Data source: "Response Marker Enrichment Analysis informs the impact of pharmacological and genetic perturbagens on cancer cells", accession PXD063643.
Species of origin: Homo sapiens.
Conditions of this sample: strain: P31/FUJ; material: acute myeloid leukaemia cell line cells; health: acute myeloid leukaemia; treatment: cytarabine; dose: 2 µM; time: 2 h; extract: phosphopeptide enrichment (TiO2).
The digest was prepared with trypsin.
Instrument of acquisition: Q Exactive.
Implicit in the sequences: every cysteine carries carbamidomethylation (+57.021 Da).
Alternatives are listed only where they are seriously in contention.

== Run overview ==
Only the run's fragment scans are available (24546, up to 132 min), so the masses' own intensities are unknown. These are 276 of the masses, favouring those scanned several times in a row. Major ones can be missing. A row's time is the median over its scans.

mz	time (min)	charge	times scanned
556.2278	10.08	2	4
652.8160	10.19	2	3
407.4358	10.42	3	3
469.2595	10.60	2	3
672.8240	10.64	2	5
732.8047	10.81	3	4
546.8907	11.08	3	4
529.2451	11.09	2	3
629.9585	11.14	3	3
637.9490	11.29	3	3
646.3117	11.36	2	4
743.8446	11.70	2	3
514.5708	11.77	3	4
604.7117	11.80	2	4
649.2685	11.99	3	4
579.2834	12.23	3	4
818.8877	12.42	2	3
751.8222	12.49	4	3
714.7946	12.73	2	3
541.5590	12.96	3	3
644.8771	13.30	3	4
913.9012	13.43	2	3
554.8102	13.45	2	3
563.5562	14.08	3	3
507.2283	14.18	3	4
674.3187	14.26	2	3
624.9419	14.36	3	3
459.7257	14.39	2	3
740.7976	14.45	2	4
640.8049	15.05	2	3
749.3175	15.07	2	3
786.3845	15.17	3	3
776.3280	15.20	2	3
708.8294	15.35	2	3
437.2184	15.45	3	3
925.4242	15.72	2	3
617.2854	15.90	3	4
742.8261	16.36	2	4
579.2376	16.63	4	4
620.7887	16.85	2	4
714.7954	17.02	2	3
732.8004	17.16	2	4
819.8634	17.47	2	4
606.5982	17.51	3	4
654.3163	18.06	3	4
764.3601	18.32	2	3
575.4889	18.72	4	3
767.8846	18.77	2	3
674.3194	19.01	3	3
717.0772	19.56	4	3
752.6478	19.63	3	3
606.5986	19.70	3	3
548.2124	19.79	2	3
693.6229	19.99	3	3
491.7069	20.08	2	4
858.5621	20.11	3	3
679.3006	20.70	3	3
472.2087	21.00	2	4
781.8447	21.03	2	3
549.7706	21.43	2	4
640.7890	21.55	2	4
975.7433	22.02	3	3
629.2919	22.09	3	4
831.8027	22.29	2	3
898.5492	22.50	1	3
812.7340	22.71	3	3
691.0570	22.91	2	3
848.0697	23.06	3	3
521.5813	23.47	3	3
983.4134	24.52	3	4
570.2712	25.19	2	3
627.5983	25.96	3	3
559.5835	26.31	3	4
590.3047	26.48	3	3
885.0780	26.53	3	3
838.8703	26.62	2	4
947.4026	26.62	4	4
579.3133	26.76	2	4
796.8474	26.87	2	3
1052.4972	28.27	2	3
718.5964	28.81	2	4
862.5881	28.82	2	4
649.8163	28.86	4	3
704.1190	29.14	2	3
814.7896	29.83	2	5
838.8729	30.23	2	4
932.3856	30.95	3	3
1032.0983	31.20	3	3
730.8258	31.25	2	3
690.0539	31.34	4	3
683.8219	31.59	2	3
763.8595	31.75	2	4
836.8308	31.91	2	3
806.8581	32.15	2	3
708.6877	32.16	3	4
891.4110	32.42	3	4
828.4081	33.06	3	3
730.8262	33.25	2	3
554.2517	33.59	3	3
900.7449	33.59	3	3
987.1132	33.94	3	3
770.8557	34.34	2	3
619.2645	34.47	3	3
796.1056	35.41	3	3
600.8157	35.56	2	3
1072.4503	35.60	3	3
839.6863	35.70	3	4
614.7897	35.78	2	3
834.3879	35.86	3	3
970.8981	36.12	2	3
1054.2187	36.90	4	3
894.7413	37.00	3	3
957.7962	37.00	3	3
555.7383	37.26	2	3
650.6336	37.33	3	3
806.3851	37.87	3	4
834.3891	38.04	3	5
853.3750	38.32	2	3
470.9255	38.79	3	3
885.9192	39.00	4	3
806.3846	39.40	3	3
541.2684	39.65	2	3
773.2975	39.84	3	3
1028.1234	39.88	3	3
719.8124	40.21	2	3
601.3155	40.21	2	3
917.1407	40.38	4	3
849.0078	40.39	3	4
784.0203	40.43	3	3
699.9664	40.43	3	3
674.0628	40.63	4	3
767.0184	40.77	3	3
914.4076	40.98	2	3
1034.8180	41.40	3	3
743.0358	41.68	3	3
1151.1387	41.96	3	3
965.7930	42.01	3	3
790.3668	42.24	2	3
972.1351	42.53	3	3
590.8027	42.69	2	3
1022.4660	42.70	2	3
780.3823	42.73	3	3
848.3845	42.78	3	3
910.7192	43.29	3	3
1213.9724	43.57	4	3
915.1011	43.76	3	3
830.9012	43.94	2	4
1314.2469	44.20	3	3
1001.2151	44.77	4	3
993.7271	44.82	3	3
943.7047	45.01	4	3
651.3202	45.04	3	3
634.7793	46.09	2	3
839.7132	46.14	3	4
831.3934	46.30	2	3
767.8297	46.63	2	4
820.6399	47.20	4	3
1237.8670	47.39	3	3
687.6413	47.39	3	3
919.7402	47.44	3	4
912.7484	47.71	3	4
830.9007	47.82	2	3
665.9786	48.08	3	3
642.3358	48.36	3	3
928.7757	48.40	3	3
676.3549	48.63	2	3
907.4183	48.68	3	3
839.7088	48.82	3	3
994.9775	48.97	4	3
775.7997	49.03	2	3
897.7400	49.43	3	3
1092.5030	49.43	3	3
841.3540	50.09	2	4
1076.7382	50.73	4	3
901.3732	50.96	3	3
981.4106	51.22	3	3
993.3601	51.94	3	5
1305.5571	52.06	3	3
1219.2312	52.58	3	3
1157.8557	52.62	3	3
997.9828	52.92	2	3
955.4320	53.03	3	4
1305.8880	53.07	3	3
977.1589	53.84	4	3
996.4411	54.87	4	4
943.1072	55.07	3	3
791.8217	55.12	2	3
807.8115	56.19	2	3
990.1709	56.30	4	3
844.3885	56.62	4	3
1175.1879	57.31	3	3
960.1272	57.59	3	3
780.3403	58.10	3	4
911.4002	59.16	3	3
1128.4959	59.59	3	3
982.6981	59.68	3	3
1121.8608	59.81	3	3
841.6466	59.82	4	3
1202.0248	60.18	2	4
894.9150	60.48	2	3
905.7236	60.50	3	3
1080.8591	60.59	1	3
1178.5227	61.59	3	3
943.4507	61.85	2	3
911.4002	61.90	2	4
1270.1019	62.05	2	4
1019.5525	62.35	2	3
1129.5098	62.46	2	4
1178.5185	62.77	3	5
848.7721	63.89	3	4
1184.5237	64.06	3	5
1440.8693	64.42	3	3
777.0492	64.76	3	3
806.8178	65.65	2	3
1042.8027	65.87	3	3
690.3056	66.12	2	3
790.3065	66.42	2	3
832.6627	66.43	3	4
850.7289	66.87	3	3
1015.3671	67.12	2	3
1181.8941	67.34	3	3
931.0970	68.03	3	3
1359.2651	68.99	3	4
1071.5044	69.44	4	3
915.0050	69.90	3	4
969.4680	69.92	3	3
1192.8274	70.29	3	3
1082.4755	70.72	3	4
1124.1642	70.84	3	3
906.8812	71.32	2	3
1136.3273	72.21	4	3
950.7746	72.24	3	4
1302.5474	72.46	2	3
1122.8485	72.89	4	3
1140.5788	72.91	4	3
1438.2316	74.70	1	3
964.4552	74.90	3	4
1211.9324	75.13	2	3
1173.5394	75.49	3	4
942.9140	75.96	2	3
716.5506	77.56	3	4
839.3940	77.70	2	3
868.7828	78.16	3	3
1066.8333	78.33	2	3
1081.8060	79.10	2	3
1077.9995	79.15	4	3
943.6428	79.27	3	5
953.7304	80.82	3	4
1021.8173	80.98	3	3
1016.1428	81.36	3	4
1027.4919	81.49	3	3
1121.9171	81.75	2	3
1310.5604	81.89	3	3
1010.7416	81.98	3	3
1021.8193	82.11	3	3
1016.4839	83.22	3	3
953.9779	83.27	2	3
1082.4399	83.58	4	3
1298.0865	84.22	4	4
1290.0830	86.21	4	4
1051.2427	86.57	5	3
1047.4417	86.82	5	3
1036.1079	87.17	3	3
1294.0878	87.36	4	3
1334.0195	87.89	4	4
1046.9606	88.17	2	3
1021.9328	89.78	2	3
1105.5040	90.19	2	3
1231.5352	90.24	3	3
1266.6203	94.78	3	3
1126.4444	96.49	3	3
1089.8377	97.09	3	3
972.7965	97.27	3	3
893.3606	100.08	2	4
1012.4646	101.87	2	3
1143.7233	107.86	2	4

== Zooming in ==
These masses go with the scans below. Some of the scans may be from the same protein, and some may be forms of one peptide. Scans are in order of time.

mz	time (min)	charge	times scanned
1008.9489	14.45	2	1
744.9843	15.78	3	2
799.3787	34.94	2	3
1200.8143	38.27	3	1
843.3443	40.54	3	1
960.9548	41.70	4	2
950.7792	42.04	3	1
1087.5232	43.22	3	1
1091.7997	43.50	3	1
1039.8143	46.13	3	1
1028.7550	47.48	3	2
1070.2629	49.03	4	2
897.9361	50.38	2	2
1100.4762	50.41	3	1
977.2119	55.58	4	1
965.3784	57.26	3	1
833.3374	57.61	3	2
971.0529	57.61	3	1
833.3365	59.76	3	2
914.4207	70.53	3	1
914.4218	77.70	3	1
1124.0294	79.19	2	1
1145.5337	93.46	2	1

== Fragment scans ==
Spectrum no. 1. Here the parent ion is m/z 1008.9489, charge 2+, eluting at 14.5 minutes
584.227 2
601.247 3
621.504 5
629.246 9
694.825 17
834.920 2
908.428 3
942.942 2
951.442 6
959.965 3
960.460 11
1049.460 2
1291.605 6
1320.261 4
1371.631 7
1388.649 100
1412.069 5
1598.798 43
Peptide: NHS[Phospho]PLPPPQTNHEEPSR
Match probability: 60%
Protein: Lymphocyte cytosolic protein 2 (LCP2, Q13094), if the peptide is right
Peak identities:
a5: 601.247
b5: 629.246
y12^2: 694.825
y8-18: 951.442
prec-98^2: 959.965
y11: 1291.605
y12-17: 1371.631
y12: 1388.649
y14: 1598.798

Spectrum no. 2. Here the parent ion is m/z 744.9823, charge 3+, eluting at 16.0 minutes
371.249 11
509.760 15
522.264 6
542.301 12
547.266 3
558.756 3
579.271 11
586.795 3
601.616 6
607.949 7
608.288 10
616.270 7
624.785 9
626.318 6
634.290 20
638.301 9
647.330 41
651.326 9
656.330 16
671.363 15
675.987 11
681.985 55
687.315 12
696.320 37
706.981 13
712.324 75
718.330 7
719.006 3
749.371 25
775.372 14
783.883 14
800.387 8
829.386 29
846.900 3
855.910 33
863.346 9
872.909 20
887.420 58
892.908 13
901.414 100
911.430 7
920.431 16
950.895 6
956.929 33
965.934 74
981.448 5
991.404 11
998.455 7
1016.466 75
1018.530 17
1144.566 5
Peptide: RGFEGSCS[Phospho]QKESEEGNPVR
Match probability: 80%
Other possibilities: RGFEGS[Phospho]CSQKESEEGNPVR (confidence 10%)
The site of the modification is ambiguous.
Protein: 17S U2 SnRNP complex component HTATSF1 (HTATSF1, O43719)
Peak identities, assuming the first:
y5: 542.301
b5: 547.266
b11-98^2: 624.785
b6: 634.290
prec-98^3: 712.324
y7: 800.387
b8-98: 863.346
y8: 887.420
b9-98: 991.404
y9-18: 998.455
y9: 1016.466
y10: 1144.566

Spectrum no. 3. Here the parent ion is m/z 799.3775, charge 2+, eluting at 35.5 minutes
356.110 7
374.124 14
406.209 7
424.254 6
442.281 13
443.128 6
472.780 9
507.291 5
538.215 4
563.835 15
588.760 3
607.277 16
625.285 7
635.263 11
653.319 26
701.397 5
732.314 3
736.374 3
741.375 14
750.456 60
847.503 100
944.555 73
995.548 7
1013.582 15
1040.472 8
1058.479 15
Peptide: EDEIS[Phospho]PPPPNPVVK
Match probability: 90%
Protein: cAMP-dependent protein kinase type I-alpha regulatory subunit (PRKAR1A, P10644)
Peak identities:
b3-18: 356.110
b3: 374.124
int. PPPN: 406.209
y8^2: 424.254
y9^2: 472.780
y10-98^2: 507.291
y11-98^2: 563.835
y7: 750.456
y8: 847.503
y9: 944.555
y10-98: 1013.582
b10-98: 1058.479

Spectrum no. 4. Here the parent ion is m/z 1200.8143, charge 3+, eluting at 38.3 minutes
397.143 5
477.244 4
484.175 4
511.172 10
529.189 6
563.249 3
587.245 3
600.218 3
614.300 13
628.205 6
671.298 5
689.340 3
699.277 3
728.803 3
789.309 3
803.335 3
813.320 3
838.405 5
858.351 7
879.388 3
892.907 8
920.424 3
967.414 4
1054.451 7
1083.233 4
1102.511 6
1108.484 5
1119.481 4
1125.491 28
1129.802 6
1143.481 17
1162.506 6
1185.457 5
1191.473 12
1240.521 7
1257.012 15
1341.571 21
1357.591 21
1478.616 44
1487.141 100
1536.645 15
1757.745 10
Peptide: DPDSNPYSLLDNTES[Phospho]DQTADTDASESHHSTNR at M+1
Match probability: 45%
Other possibilities: DPDSNPYSLLDNTESDQT[Phospho]ADTDASESHHSTNR at M+1 (confidence 25%); DPDSNPYSLLDNT[Phospho]ESDQTADTDASESHHSTNR at M+1 (confidence 20%)
The site of the modification is ambiguous.
Protein: RNA-binding protein FXR1 (FXR1, P51114)
Peak identities, assuming the first:
y4: 477.244
b5-18: 511.172
b5: 529.189
y10^2: 563.249
y5: 614.300
y12^2: 671.298
y13^2: 728.803
b7: 789.309
y7: 838.405
y9: 1054.451
b10: 1102.511
y10-17: 1108.484
y10: 1125.491
y11: 1240.521
y23-98^2: 1257.012
y12: 1341.571
y26-18^2: 1478.616
y27-98^2: 1487.141

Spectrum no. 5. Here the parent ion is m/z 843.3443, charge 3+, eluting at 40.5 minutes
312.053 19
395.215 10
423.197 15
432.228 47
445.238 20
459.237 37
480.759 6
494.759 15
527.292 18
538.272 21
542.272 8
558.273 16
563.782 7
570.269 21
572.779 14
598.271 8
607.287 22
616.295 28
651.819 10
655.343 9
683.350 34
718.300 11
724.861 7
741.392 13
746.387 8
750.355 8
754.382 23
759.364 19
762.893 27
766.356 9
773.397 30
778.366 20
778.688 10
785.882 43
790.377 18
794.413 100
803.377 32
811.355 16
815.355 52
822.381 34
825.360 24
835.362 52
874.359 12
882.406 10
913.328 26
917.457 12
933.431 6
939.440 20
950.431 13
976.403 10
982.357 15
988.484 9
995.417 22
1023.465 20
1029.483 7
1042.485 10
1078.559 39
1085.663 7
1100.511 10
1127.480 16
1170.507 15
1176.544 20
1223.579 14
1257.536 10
Peptide: DGLHFLPHASS[Phospho]SAQSPCGS[Phospho]PGMK
Match probability: 45%
Other possibilities: DGLHFLPHASSSAQS[Phospho]PCGS[Phospho]PGMK (confidence 35%); DGLHFLPHASSS[Phospho]AQSPCGS[Phospho]PGMK (confidence 15%)
The site of the modification is ambiguous.
Protein: Girdin (CCDC88A, Q3V6T2)
Peak identities, assuming the first:
b4: 423.197
y4: 432.228
b8^2: 459.237
b9^2: 494.759
b10^2: 538.272
a5: 542.272
y6-98: 558.273
b5: 570.269
b11-98^2: 572.779
b12-98^2: 616.295
b13-98^2: 651.819
b6: 683.350
y7-98: 718.300
b15-98^2: 759.364
y8-98: 815.355
y17-98^2: 874.359
y8: 913.328
b8: 917.457
y9-18: 982.357
b9: 988.484

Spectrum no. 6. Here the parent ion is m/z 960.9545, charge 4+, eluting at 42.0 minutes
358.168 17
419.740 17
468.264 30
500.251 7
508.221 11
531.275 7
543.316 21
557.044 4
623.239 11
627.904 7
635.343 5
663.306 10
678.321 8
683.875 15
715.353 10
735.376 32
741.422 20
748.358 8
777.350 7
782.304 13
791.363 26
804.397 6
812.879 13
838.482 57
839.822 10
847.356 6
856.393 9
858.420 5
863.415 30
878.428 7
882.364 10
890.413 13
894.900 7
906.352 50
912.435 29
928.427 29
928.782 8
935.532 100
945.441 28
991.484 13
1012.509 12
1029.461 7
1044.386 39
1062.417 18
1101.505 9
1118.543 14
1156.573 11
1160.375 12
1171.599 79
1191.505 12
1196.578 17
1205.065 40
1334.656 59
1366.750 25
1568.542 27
Peptide: LEDVSKPPAYAYPAT[Phospho]PSSHPTSPPPAS[Phospho]PPPTPGITR
Match probability: 35%
Other possibilities: LEDVSKPPAYAYPATPSSHPTS[Phospho]PPPAS[Phospho]PPPTPGITR (confidence 30%); LEDVSKPPAYAYPATPS[Phospho]SHPTSPPPAS[Phospho]PPPTPGITR (confidence 10%); LEDVSKPPAYAYPATPSS[Phospho]HPTSPPPAS[Phospho]PPPTPGITR (confidence 10%)
The site of the modification is ambiguous.
Protein: Trinucleotide repeat-containing gene 18 protein (TNRC18, O15417)
Peak identities, assuming the first:
b3: 358.168
y8^2: 419.740
y9^2: 468.264
int. PPAYA: 500.251
y5: 543.316
y13-98^2: 635.343
y14-98^2: 683.875
y7: 741.422
y8: 838.482
y9: 935.532
y23-98^2: 1156.573
b11: 1171.599
y24-98^2: 1205.065
b12: 1334.656
y14-98: 1366.750

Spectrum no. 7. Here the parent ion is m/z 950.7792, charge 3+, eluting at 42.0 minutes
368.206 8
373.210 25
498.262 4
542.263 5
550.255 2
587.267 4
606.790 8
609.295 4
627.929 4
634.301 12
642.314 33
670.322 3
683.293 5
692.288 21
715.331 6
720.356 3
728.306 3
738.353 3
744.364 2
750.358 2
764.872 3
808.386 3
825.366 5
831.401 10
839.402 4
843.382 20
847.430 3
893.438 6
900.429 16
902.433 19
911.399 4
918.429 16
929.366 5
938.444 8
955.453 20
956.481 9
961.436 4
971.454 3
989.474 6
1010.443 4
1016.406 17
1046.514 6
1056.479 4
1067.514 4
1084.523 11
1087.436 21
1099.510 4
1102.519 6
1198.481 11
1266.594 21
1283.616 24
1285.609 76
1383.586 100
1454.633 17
Peptide: ISEEQQQLQQALAPAQASSNSST[Phospho]PTR
Match probability: 55%
Other possibilities: ISEEQQQLQQALAPAQASSNSS[Phospho]TPTR (confidence 20%); ISEEQQQLQQALAPAQASSNS[Phospho]STPTR (confidence 15%); ISEEQQQLQQALAPAQASSNSSTPT[Phospho]R (confidence 10%)
The site of the modification is ambiguous.
Protein: Isoform 5 of Golgin subfamily A member 4 (GOLGA4, Q13439-5) (or a close relative)
Peak identities, assuming the first:
int. QQQL: 498.262
b5: 587.267
y13-18^2: 683.293
y13^2: 692.288
b6: 715.331
y6: 728.306
y7-98: 744.364
b7-18: 825.366
y8-98: 831.401
b7: 843.382
y9-98: 918.429
y8: 929.366
b8-18: 938.444
b8: 956.481
y10-98: 989.474
y9: 1016.406
b9-17: 1067.514
b9: 1084.523
y10: 1087.436
y11-17: 1198.481
b11-17: 1266.594
b11: 1283.616
y13-98: 1285.609
y13: 1383.586
y14: 1454.633

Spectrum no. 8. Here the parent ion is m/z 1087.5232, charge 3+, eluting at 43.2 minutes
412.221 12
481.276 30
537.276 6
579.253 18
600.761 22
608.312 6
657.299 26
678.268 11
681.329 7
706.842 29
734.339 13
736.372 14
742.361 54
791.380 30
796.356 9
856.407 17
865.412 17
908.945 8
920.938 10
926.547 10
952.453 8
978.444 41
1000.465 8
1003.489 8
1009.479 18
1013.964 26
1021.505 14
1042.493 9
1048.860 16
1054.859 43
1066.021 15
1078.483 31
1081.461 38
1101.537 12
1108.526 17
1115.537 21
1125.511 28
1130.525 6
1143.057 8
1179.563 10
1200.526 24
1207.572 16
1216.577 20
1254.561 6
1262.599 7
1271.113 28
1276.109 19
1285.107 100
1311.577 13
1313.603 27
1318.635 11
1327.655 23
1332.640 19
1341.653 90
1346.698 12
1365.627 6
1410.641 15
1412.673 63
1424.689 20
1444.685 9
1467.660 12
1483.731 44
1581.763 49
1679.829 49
Peptide: RPTPNDDTLDEGVGLVHSNIATEHIPS[Phospho]PAK
Match probability: 98%
Protein: Hydroxymethylglutaryl-CoA synthase, cytoplasmic (HMGCS1, Q01581)
Peak identities:
y5-98: 481.276
y5: 579.253
b6: 681.329
b14^2: 734.339
y14^2: 791.380
b7: 796.356
b17^2: 908.945
b18^2: 952.453
b19-18^2: 1000.465
b19^2: 1009.479
prec-98^3: 1054.859
b20^2: 1066.021
b21^2: 1101.537
b10: 1125.511
y10: 1130.525
b22-18^2: 1143.057
b23-18^2: 1207.572
b23^2: 1216.577
b11: 1254.561
b24-18^2: 1276.109
b24^2: 1285.107
b12: 1311.577
b25-18^2: 1332.640
b25^2: 1341.653
y13-98: 1346.698
b13: 1410.641
b27-98^2: 1424.689
y13: 1444.685
b14: 1467.660
y14: 1581.763
b16: 1679.829

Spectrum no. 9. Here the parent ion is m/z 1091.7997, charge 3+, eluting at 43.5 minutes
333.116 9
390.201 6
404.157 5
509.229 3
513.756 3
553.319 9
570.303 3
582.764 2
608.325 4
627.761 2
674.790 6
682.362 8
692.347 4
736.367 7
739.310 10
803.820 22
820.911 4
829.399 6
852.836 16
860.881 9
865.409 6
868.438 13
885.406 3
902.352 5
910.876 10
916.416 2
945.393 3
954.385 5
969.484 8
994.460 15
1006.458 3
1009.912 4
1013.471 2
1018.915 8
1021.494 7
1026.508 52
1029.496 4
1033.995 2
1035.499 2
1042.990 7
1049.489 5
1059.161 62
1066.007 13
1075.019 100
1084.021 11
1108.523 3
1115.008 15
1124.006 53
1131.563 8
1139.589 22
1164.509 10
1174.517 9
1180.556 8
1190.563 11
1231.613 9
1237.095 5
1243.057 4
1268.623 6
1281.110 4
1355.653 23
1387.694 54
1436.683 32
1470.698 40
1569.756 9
Peptide: AVQQHQHGYDS[Phospho]DEEVDSELGTWEHQLR
Match probability: 99%
Protein: SURP and G-patch domain-containing protein 1 (SUGP1, Q8IWZ8)
Peak identities:
y8^2: 513.756
y4: 553.319
y9^2: 570.303
b10^2: 582.764
b12-98^2: 674.790
y5: 682.362
b6: 692.347
b13-98^2: 739.310
b14-98^2: 803.820
b7: 829.399
y6: 868.438
b15^2: 902.352
b16-98^2: 910.876
b17-98^2: 954.385
y7: 969.484
y17-98^2: 1006.458
b18-98^2: 1018.915
a9: 1021.494
y8: 1026.508
b9: 1049.489
y9: 1139.589
b10: 1164.509
y10: 1268.623
y11: 1355.653
y12: 1470.698
y13: 1569.756

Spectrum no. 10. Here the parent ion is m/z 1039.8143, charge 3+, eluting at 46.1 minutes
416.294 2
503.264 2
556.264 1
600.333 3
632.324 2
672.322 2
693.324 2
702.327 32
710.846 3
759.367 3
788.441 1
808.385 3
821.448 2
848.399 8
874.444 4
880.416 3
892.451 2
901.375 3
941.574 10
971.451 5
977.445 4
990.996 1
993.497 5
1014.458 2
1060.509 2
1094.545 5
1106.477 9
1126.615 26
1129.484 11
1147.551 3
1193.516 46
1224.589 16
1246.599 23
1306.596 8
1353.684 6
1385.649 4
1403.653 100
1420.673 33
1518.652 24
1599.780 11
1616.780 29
Peptide: SSVSDAPVHITAS[Phospho]GEPVPISEESEELDQK
Match probability: 85%
Protein: Chromodomain-helicase-DNA-binding protein 1 (CHD1, O14646)
Peak identities:
int. PISEE: 556.264
y5: 632.324
y12-18^2: 693.324
y12^2: 702.327
b15-98^2: 710.846
b16-98^2: 759.367
y7: 848.399
b9: 880.416
y8: 977.445
b10: 993.497
b11: 1094.545
y9: 1106.477
y10: 1193.516
y11: 1306.596
y12-18: 1385.649
y12: 1403.653
b15-98: 1420.673
b15: 1518.652
y14: 1599.780
b17-98: 1616.780

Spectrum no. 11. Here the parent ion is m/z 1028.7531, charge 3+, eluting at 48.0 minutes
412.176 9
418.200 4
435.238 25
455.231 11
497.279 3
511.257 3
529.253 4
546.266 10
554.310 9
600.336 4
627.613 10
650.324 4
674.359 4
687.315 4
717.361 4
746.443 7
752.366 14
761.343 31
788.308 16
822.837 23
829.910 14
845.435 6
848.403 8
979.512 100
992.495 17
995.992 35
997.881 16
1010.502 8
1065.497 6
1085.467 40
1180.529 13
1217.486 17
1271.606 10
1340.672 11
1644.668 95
Peptide: FGIHVYQFPECDS[Phospho]DEDEDFKQQDR
Match probability: 90%
Protein: Septin-5 (SEPTIN5, Q99719)
Peak identities:
y3: 418.200
b4: 455.231
y4: 546.266
b5: 554.310
y5: 674.359
b6: 717.361
b7: 845.435
b8: 992.495
y16-98^2: 997.881
y8: 1065.497
y9: 1180.529

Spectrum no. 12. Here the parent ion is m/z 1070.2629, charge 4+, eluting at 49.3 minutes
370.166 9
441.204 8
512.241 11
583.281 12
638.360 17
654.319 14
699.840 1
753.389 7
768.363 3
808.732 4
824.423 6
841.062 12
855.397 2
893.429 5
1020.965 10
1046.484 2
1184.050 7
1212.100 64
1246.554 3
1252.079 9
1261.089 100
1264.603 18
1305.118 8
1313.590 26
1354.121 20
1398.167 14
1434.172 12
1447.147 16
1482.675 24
Peptide: unidentified

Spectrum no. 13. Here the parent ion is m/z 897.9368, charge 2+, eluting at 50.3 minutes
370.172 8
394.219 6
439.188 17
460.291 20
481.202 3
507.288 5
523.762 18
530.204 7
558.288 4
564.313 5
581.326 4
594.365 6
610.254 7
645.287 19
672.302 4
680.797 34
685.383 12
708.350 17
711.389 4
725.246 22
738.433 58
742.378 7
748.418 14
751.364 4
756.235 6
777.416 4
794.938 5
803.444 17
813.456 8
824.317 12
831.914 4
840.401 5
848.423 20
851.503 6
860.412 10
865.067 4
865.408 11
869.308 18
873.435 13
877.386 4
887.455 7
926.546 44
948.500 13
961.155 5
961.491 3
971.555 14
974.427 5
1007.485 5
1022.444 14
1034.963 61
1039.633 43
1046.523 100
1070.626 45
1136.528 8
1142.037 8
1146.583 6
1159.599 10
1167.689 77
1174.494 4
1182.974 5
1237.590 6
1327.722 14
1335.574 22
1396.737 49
Peptide: KLFAPQQILQCS[Phospho]PAN
Match probability: 99%
Protein: Thymidine kinase, cytosolic (TK1, P04183)
Peak identities:
y4-98: 370.172
b4: 460.291
y5-98: 530.204
y6: 756.235
b7: 813.456
b14^2: 831.914
y7: 869.308
b8: 926.546
b9: 1039.633
b10: 1167.689
y11-98: 1237.590
b11: 1327.722
y11: 1335.574
b12-98: 1396.737

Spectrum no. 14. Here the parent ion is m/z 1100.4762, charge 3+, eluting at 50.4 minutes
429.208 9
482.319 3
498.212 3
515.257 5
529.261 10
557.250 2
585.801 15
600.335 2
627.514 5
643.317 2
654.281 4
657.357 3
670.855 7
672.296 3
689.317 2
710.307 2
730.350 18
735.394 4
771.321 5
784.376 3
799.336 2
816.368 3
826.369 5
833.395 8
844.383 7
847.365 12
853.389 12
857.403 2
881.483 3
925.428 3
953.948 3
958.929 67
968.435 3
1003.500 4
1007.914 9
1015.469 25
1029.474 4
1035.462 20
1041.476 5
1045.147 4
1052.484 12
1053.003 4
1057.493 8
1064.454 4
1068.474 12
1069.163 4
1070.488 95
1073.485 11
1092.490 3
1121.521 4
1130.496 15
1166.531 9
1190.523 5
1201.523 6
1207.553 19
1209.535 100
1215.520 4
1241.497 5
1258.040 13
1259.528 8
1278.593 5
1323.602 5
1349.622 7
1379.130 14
Peptide: DEALQNISADDLPDSAS[Phospho]QAAHPQDSAFSYR
Match probability: 50%
Other possibilities: DEALQNISADDLPDS[Phospho]ASQAAHPQDSAFSYR (confidence 40%)
The site of the modification is ambiguous.
Protein: GTPase-activating protein and VPS9 domain-containing protein 1 (GAPVD1, Q14C86)
Peak identities, assuming the first:
a5: 529.261
b5: 557.250
y5: 643.317
b6-17: 654.281
y6: 730.350
b7: 784.376
b8-18: 853.389
b9-17: 925.428
y18-98^2: 958.929
y18^2: 1007.914
y19-98^2: 1015.469
y9-18: 1052.484
b10: 1057.493
y19^2: 1064.454
y9: 1070.488
y21-98^2: 1130.496
y10-17: 1190.523
y10: 1207.553
y23-98^2: 1209.535
y11: 1278.593
y12: 1349.622

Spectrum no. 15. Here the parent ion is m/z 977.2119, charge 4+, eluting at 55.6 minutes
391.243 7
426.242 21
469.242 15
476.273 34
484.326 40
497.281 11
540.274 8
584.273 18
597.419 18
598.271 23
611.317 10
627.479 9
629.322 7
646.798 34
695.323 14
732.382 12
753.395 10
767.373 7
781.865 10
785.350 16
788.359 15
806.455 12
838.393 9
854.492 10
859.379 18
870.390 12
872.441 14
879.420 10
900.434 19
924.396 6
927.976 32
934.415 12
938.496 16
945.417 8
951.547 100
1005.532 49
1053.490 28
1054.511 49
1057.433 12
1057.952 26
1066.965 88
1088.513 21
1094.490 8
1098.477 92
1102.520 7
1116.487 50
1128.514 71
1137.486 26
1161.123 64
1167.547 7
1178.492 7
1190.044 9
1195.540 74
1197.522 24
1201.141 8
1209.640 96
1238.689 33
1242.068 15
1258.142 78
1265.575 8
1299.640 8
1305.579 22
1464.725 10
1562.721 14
Peptide: SDNSDIRPSGS[Phospho]PPPPTLPAS[Phospho]PSNHVSSLPPFIAPPGR
Match probability: 50%
Other possibilities: SDNSDIRPSGS[Phospho]PPPPTLPASPS[Phospho]NHVSSLPPFIAPPGR (confidence 15%); SDNSDIRPS[Phospho]GSPPPPTLPAS[Phospho]PSNHVSSLPPFIAPPGR (confidence 10%)
The site of the modification is ambiguous.
Protein: Histone-lysine N-methyltransferase 2C (KMT2C, Q8NEZ4), if the peptide is right
Peak identities, assuming the first:
y4: 426.242
y9^2: 476.273
y5: 497.281
b12-98^2: 598.271
b13-98^2: 646.798
b14-98^2: 695.323
b7: 788.359
y8: 854.492
y9: 951.547
y20-98^2: 1005.532
y20^2: 1054.511
b21-98^2: 1066.965
b11-98: 1098.477
y23-98^2: 1161.123
b12-98: 1195.540
y24-98^2: 1209.640
y12: 1238.689

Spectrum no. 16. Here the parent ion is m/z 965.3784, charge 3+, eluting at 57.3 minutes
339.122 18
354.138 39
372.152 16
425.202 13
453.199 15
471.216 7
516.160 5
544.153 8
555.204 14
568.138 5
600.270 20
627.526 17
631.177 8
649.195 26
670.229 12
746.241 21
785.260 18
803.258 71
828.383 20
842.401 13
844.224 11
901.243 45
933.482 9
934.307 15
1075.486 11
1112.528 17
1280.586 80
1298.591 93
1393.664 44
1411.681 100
Peptide: ENQVVELHYDAICQYMGPS[Phospho]DTDDD
Match probability: 60%
Other possibilities: ENQVVELHYDAICQYMGPSDT[Phospho]DDD (confidence 30%)
The site of the modification is ambiguous.
Protein: G-patch domain and KOW motifs-containing protein (GPKOW, Q92917)
Peak identities, assuming the first:
b3-18: 354.138
b3: 372.152
b4: 471.216
y6-98: 649.195
y7-98: 746.241
y8-98: 803.258
y7: 844.224
y8: 901.243
y9-98: 934.307
b9: 1112.528
b11-18: 1280.586
b11: 1298.591
b12-18: 1393.664
b12: 1411.681

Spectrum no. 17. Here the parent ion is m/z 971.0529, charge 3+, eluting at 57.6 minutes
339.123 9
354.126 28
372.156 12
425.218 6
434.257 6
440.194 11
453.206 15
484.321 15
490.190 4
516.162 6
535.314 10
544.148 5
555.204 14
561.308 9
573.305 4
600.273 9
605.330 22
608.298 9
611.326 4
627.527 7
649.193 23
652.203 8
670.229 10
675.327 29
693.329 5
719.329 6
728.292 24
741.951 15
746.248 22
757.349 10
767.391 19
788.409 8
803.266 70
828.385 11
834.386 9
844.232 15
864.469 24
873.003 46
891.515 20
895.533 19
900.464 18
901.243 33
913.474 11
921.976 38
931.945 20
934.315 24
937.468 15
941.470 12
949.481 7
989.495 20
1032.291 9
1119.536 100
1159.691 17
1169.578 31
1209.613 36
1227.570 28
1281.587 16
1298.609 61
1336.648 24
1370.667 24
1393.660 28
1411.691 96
Peptide: ENQVVELHYDAICQYM[Oxidation]GPS[Phospho]DTDDD at M+1
Match probability: 60%
Other possibilities: ENQVVELHYDAICQYM[Oxidation]GPSDT[Phospho]DDD at M+1 (confidence 30%)
The site of the modification is ambiguous.
Protein: G-patch domain and KOW motifs-containing protein (GPKOW, Q92917)
Peak identities, assuming the first:
b3: 372.156
b4-18: 453.206
y6-98: 649.193
y7-98: 746.248
y8-98: 803.266
y7: 844.232
y8: 901.243
b8: 949.481
b10: 1227.570
b11-17: 1281.587
b11: 1298.609
b12: 1411.691

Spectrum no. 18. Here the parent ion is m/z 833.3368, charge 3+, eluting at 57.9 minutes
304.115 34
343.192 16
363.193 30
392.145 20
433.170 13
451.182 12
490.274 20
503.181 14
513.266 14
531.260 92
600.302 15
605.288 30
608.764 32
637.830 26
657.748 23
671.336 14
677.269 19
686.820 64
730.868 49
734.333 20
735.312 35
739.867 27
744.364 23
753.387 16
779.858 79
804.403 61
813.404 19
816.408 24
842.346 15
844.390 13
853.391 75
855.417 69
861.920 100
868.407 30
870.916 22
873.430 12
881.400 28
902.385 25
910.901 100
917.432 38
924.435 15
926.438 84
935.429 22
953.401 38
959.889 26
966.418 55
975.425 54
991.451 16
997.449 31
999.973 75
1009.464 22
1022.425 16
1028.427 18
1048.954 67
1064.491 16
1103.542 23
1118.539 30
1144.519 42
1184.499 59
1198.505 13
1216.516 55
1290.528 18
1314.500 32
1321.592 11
Peptide: SSEFEDFWRPPS[Phospho]PSAS[Phospho]PASEK
Match probability: 60%
Other possibilities: SSEFEDFWRPPS[Phospho]PSASPAS[Phospho]EK (confidence 35%)
The site of the modification is ambiguous.
Protein: Zinc finger protein Gfi-1 (GFI1, Q99684)
Peak identities, assuming the first:
b3: 304.115
y3: 363.193
int. FED: 392.145
b4-18: 433.170
b4: 451.182
y5-18: 513.266
y6-98: 600.302
y12-98^2: 608.764
y12^2: 657.748
y7-98: 671.336
y13-98^2: 686.820
y14-98^2: 779.858
y15-98^2: 853.391
y9-98: 855.417
y15^2: 902.385
y16-98^2: 910.901
y9: 953.401
y16^2: 959.889
y17-98^2: 975.425
y10-98: 1022.425
y18-98^2: 1048.954
b9: 1184.499
y12-98: 1216.516
y12: 1314.500

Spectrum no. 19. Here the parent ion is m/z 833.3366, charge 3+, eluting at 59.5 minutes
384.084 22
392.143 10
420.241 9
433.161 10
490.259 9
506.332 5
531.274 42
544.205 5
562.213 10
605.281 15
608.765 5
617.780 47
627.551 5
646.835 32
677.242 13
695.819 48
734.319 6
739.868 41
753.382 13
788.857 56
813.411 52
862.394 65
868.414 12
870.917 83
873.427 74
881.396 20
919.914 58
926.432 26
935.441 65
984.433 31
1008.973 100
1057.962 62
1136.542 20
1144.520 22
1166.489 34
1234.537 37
Peptide: S[Phospho]SEFEDFWRPPS[Phospho]PSASPASEK
Match probability: 60%
Other possibilities: SS[Phospho]EFEDFWRPPS[Phospho]PSASPASEK (confidence 20%); S[Phospho]SEFEDFWRPPSPSAS[Phospho]PASEK (confidence 5%)
The site of the modification is ambiguous.
Protein: Zinc finger protein Gfi-1 (GFI1, Q99684)
Peak identities, assuming the first:
b3: 384.084
int. FED: 392.143
int. FWR: 490.259
y5: 531.274
b5-98: 562.213
int. DFWR: 605.281
y12-18^2: 608.765
y12^2: 617.780
y13-98^2: 646.835
b6-98: 677.242
y13^2: 695.819
y14-98^2: 739.868
y14^2: 788.857
y15-98^2: 813.411
y15^2: 862.394
y16-98^2: 870.917
y9: 873.427
y16^2: 919.914
y17-98^2: 935.441
y17^2: 984.433
y18-98^2: 1008.973
y18^2: 1057.962
y12-98: 1136.542
b9-98: 1166.489
y12: 1234.537

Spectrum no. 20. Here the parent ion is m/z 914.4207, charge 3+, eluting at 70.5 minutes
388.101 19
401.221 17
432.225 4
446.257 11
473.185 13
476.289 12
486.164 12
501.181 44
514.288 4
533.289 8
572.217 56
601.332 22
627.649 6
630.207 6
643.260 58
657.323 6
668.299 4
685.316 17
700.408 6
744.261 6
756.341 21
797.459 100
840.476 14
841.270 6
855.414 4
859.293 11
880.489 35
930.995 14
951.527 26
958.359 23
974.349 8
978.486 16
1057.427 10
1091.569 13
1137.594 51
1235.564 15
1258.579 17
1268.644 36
Peptide: TNSAEVT[Phospho]PPVLSVMGEAT[Phospho]PVSIEPR
Match probability: 55%
Other possibilities: TNS[Phospho]AEVTPPVLSVMGEAT[Phospho]PVSIEPR (confidence 25%); T[Phospho]NSAEVTPPVLSVMGEAT[Phospho]PVSIEPR (confidence 20%)
The site of the modification is ambiguous.
Protein: Mitotic deacetylase-associated SANT domain protein (MIDEAS, Q6PJG2)
Peak identities, assuming the first:
y3: 401.221
y4: 514.288
y5: 601.332
b7-98: 685.316
y6: 700.408
y7: 797.459
y8-98: 880.489
y18-98^2: 930.995
y9-98: 951.527
b10-98: 978.486
b11-98: 1091.569
y11-98: 1137.594
y11: 1235.564
b12-18: 1258.579
y12-98: 1268.644

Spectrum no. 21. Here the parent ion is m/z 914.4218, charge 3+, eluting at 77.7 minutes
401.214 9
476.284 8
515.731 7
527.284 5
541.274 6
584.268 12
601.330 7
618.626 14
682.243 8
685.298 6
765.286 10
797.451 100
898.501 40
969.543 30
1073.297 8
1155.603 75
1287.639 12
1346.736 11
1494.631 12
Peptide: TNS[Phospho]AEVT[Phospho]PPVLSVMGEATPVSIEPR
Match probability: 35%
Other possibilities: T[Phospho]NSAEVT[Phospho]PPVLSVMGEATPVSIEPR (confidence 25%); TNS[Phospho]AEVTPPVLS[Phospho]VMGEATPVSIEPR (confidence 15%); T[Phospho]NSAEVTPPVLS[Phospho]VMGEATPVSIEPR (confidence 10%)
The site of the modification is ambiguous.
Protein: Mitotic deacetylase-associated SANT domain protein (MIDEAS, Q6PJG2)
Peak identities, assuming the first:
y3: 401.214
y10-17^2: 541.274
b6-98: 584.268
y5: 601.330
b6: 682.243
b7-98: 765.286
y7: 797.451
y8: 898.501
y9: 969.543
y11: 1155.603

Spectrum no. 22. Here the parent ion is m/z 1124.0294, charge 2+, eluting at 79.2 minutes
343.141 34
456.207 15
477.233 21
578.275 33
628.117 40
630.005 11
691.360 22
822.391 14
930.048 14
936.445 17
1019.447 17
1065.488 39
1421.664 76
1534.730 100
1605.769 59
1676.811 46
Peptide: NNNIDAAIENIENMLTSENK
Match probability: 99%
Protein: Leucine-rich PPR motif-containing protein, mitochondrial (LRPPRC, P42704)
Peak identities:
b3: 343.141
y4: 477.233
y5: 578.275
y6: 691.360
y7: 822.391
y8: 936.445
y9: 1065.488
y12: 1421.664
y13: 1534.730
y14: 1605.769
y15: 1676.811

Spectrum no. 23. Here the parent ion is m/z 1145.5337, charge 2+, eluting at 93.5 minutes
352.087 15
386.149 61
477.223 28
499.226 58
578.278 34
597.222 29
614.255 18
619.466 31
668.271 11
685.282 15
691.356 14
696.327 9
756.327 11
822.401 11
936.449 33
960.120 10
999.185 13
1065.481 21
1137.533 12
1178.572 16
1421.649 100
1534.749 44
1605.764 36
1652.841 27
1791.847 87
Compared with scan 22, the neutral mass is about 43.01 Da heavier. The peaks in common include that scan's y5, y6, y7, y8, y9, y12, y13 and y14. Moved by the same mass: scan 22's b3 to 386.149.
Peptide: [Carbamyl]-NNNIDAAIENIENMLTSENK
Match probability: 85%
Protein: Leucine-rich PPR motif-containing protein, mitochondrial (LRPPRC, P42704)
Peak identities:
b3: 386.149
y4: 477.223
b4: 499.226
y5: 578.278
b5-17: 597.222
b5: 614.255
b6-17: 668.271
b6: 685.282
y6: 691.356
b7: 756.327
y7: 822.401
y8: 936.449
y9: 1065.481
y10: 1178.572
y12: 1421.649
y13: 1534.749
y14: 1605.764
y16: 1791.847

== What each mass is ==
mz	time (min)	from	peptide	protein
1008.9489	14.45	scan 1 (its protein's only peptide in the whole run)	NHS[Phospho]PLPPPQTNHEEPSR (uncertain)	LCP2, if the peptide is right (rests on one peptide)
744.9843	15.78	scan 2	RGFEGSCS[Phospho]QKESEEGNPVR (site uncertain)	HTATSF1
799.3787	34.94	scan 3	EDEIS[Phospho]PPPPNPVVK	PRKAR1A
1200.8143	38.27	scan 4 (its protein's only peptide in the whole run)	DPDSNPYSLLDNTES[Phospho]DQTADTDASESHHSTNR at M+1 (site uncertain)	FXR1 (rests on one peptide)
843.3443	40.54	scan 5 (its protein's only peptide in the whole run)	DGLHFLPHASS[Phospho]SAQSPCGS[Phospho]PGMK (site uncertain)	CCDC88A (rests on one peptide)
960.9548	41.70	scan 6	LEDVSKPPAYAYPAT[Phospho]PSSHPTSPPPAS[Phospho]PPPTPGITR (site uncertain)	TNRC18
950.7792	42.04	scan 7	ISEEQQQLQQALAPAQASSNSST[Phospho]PTR (site uncertain)	GOLGA4 (or a close relative)
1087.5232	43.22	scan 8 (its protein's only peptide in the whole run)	RPTPNDDTLDEGVGLVHSNIATEHIPS[Phospho]PAK	HMGCS1 (rests on one peptide)
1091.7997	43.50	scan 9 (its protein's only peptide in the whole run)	AVQQHQHGYDS[Phospho]DEEVDSELGTWEHQLR	SUGP1 (rests on one peptide)
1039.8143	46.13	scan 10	SSVSDAPVHITAS[Phospho]GEPVPISEESEELDQK	CHD1
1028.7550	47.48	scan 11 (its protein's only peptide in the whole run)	FGIHVYQFPECDS[Phospho]DEDEDFKQQDR	SEPTIN5 (rests on one peptide)
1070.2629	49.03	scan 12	unknown	-
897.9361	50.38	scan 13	KLFAPQQILQCS[Phospho]PAN	TK1
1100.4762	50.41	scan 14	DEALQNISADDLPDSAS[Phospho]QAAHPQDSAFSYR (site uncertain)	GAPVD1
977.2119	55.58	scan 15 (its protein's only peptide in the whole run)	SDNSDIRPSGS[Phospho]PPPPTLPAS[Phospho]PSNHVSSLPPFIAPPGR (uncertain)	KMT2C, if the peptide is right (rests on one peptide)
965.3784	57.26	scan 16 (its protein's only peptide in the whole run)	ENQVVELHYDAICQYMGPS[Phospho]DTDDD (site uncertain)	GPKOW (rests on one peptide)
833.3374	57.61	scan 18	SSEFEDFWRPPS[Phospho]PSAS[Phospho]PASEK (site uncertain)	GFI1
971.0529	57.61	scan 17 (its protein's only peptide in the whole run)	ENQVVELHYDAICQYM[Oxidation]GPS[Phospho]DTDDD at M+1 (site uncertain)	GPKOW (rests on one peptide)
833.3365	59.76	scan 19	S[Phospho]SEFEDFWRPPS[Phospho]PSASPASEK (site uncertain)	GFI1
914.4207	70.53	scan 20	TNSAEVT[Phospho]PPVLSVMGEAT[Phospho]PVSIEPR (site uncertain)	MIDEAS
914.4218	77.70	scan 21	TNS[Phospho]AEVT[Phospho]PPVLSVMGEATPVSIEPR (site uncertain)	MIDEAS
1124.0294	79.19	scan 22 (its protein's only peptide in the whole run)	NNNIDAAIENIENMLTSENK	LRPPRC (rests on one peptide)
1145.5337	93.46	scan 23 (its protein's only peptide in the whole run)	[Carbamyl]-NNNIDAAIENIENMLTSENK	LRPPRC (rests on one peptide)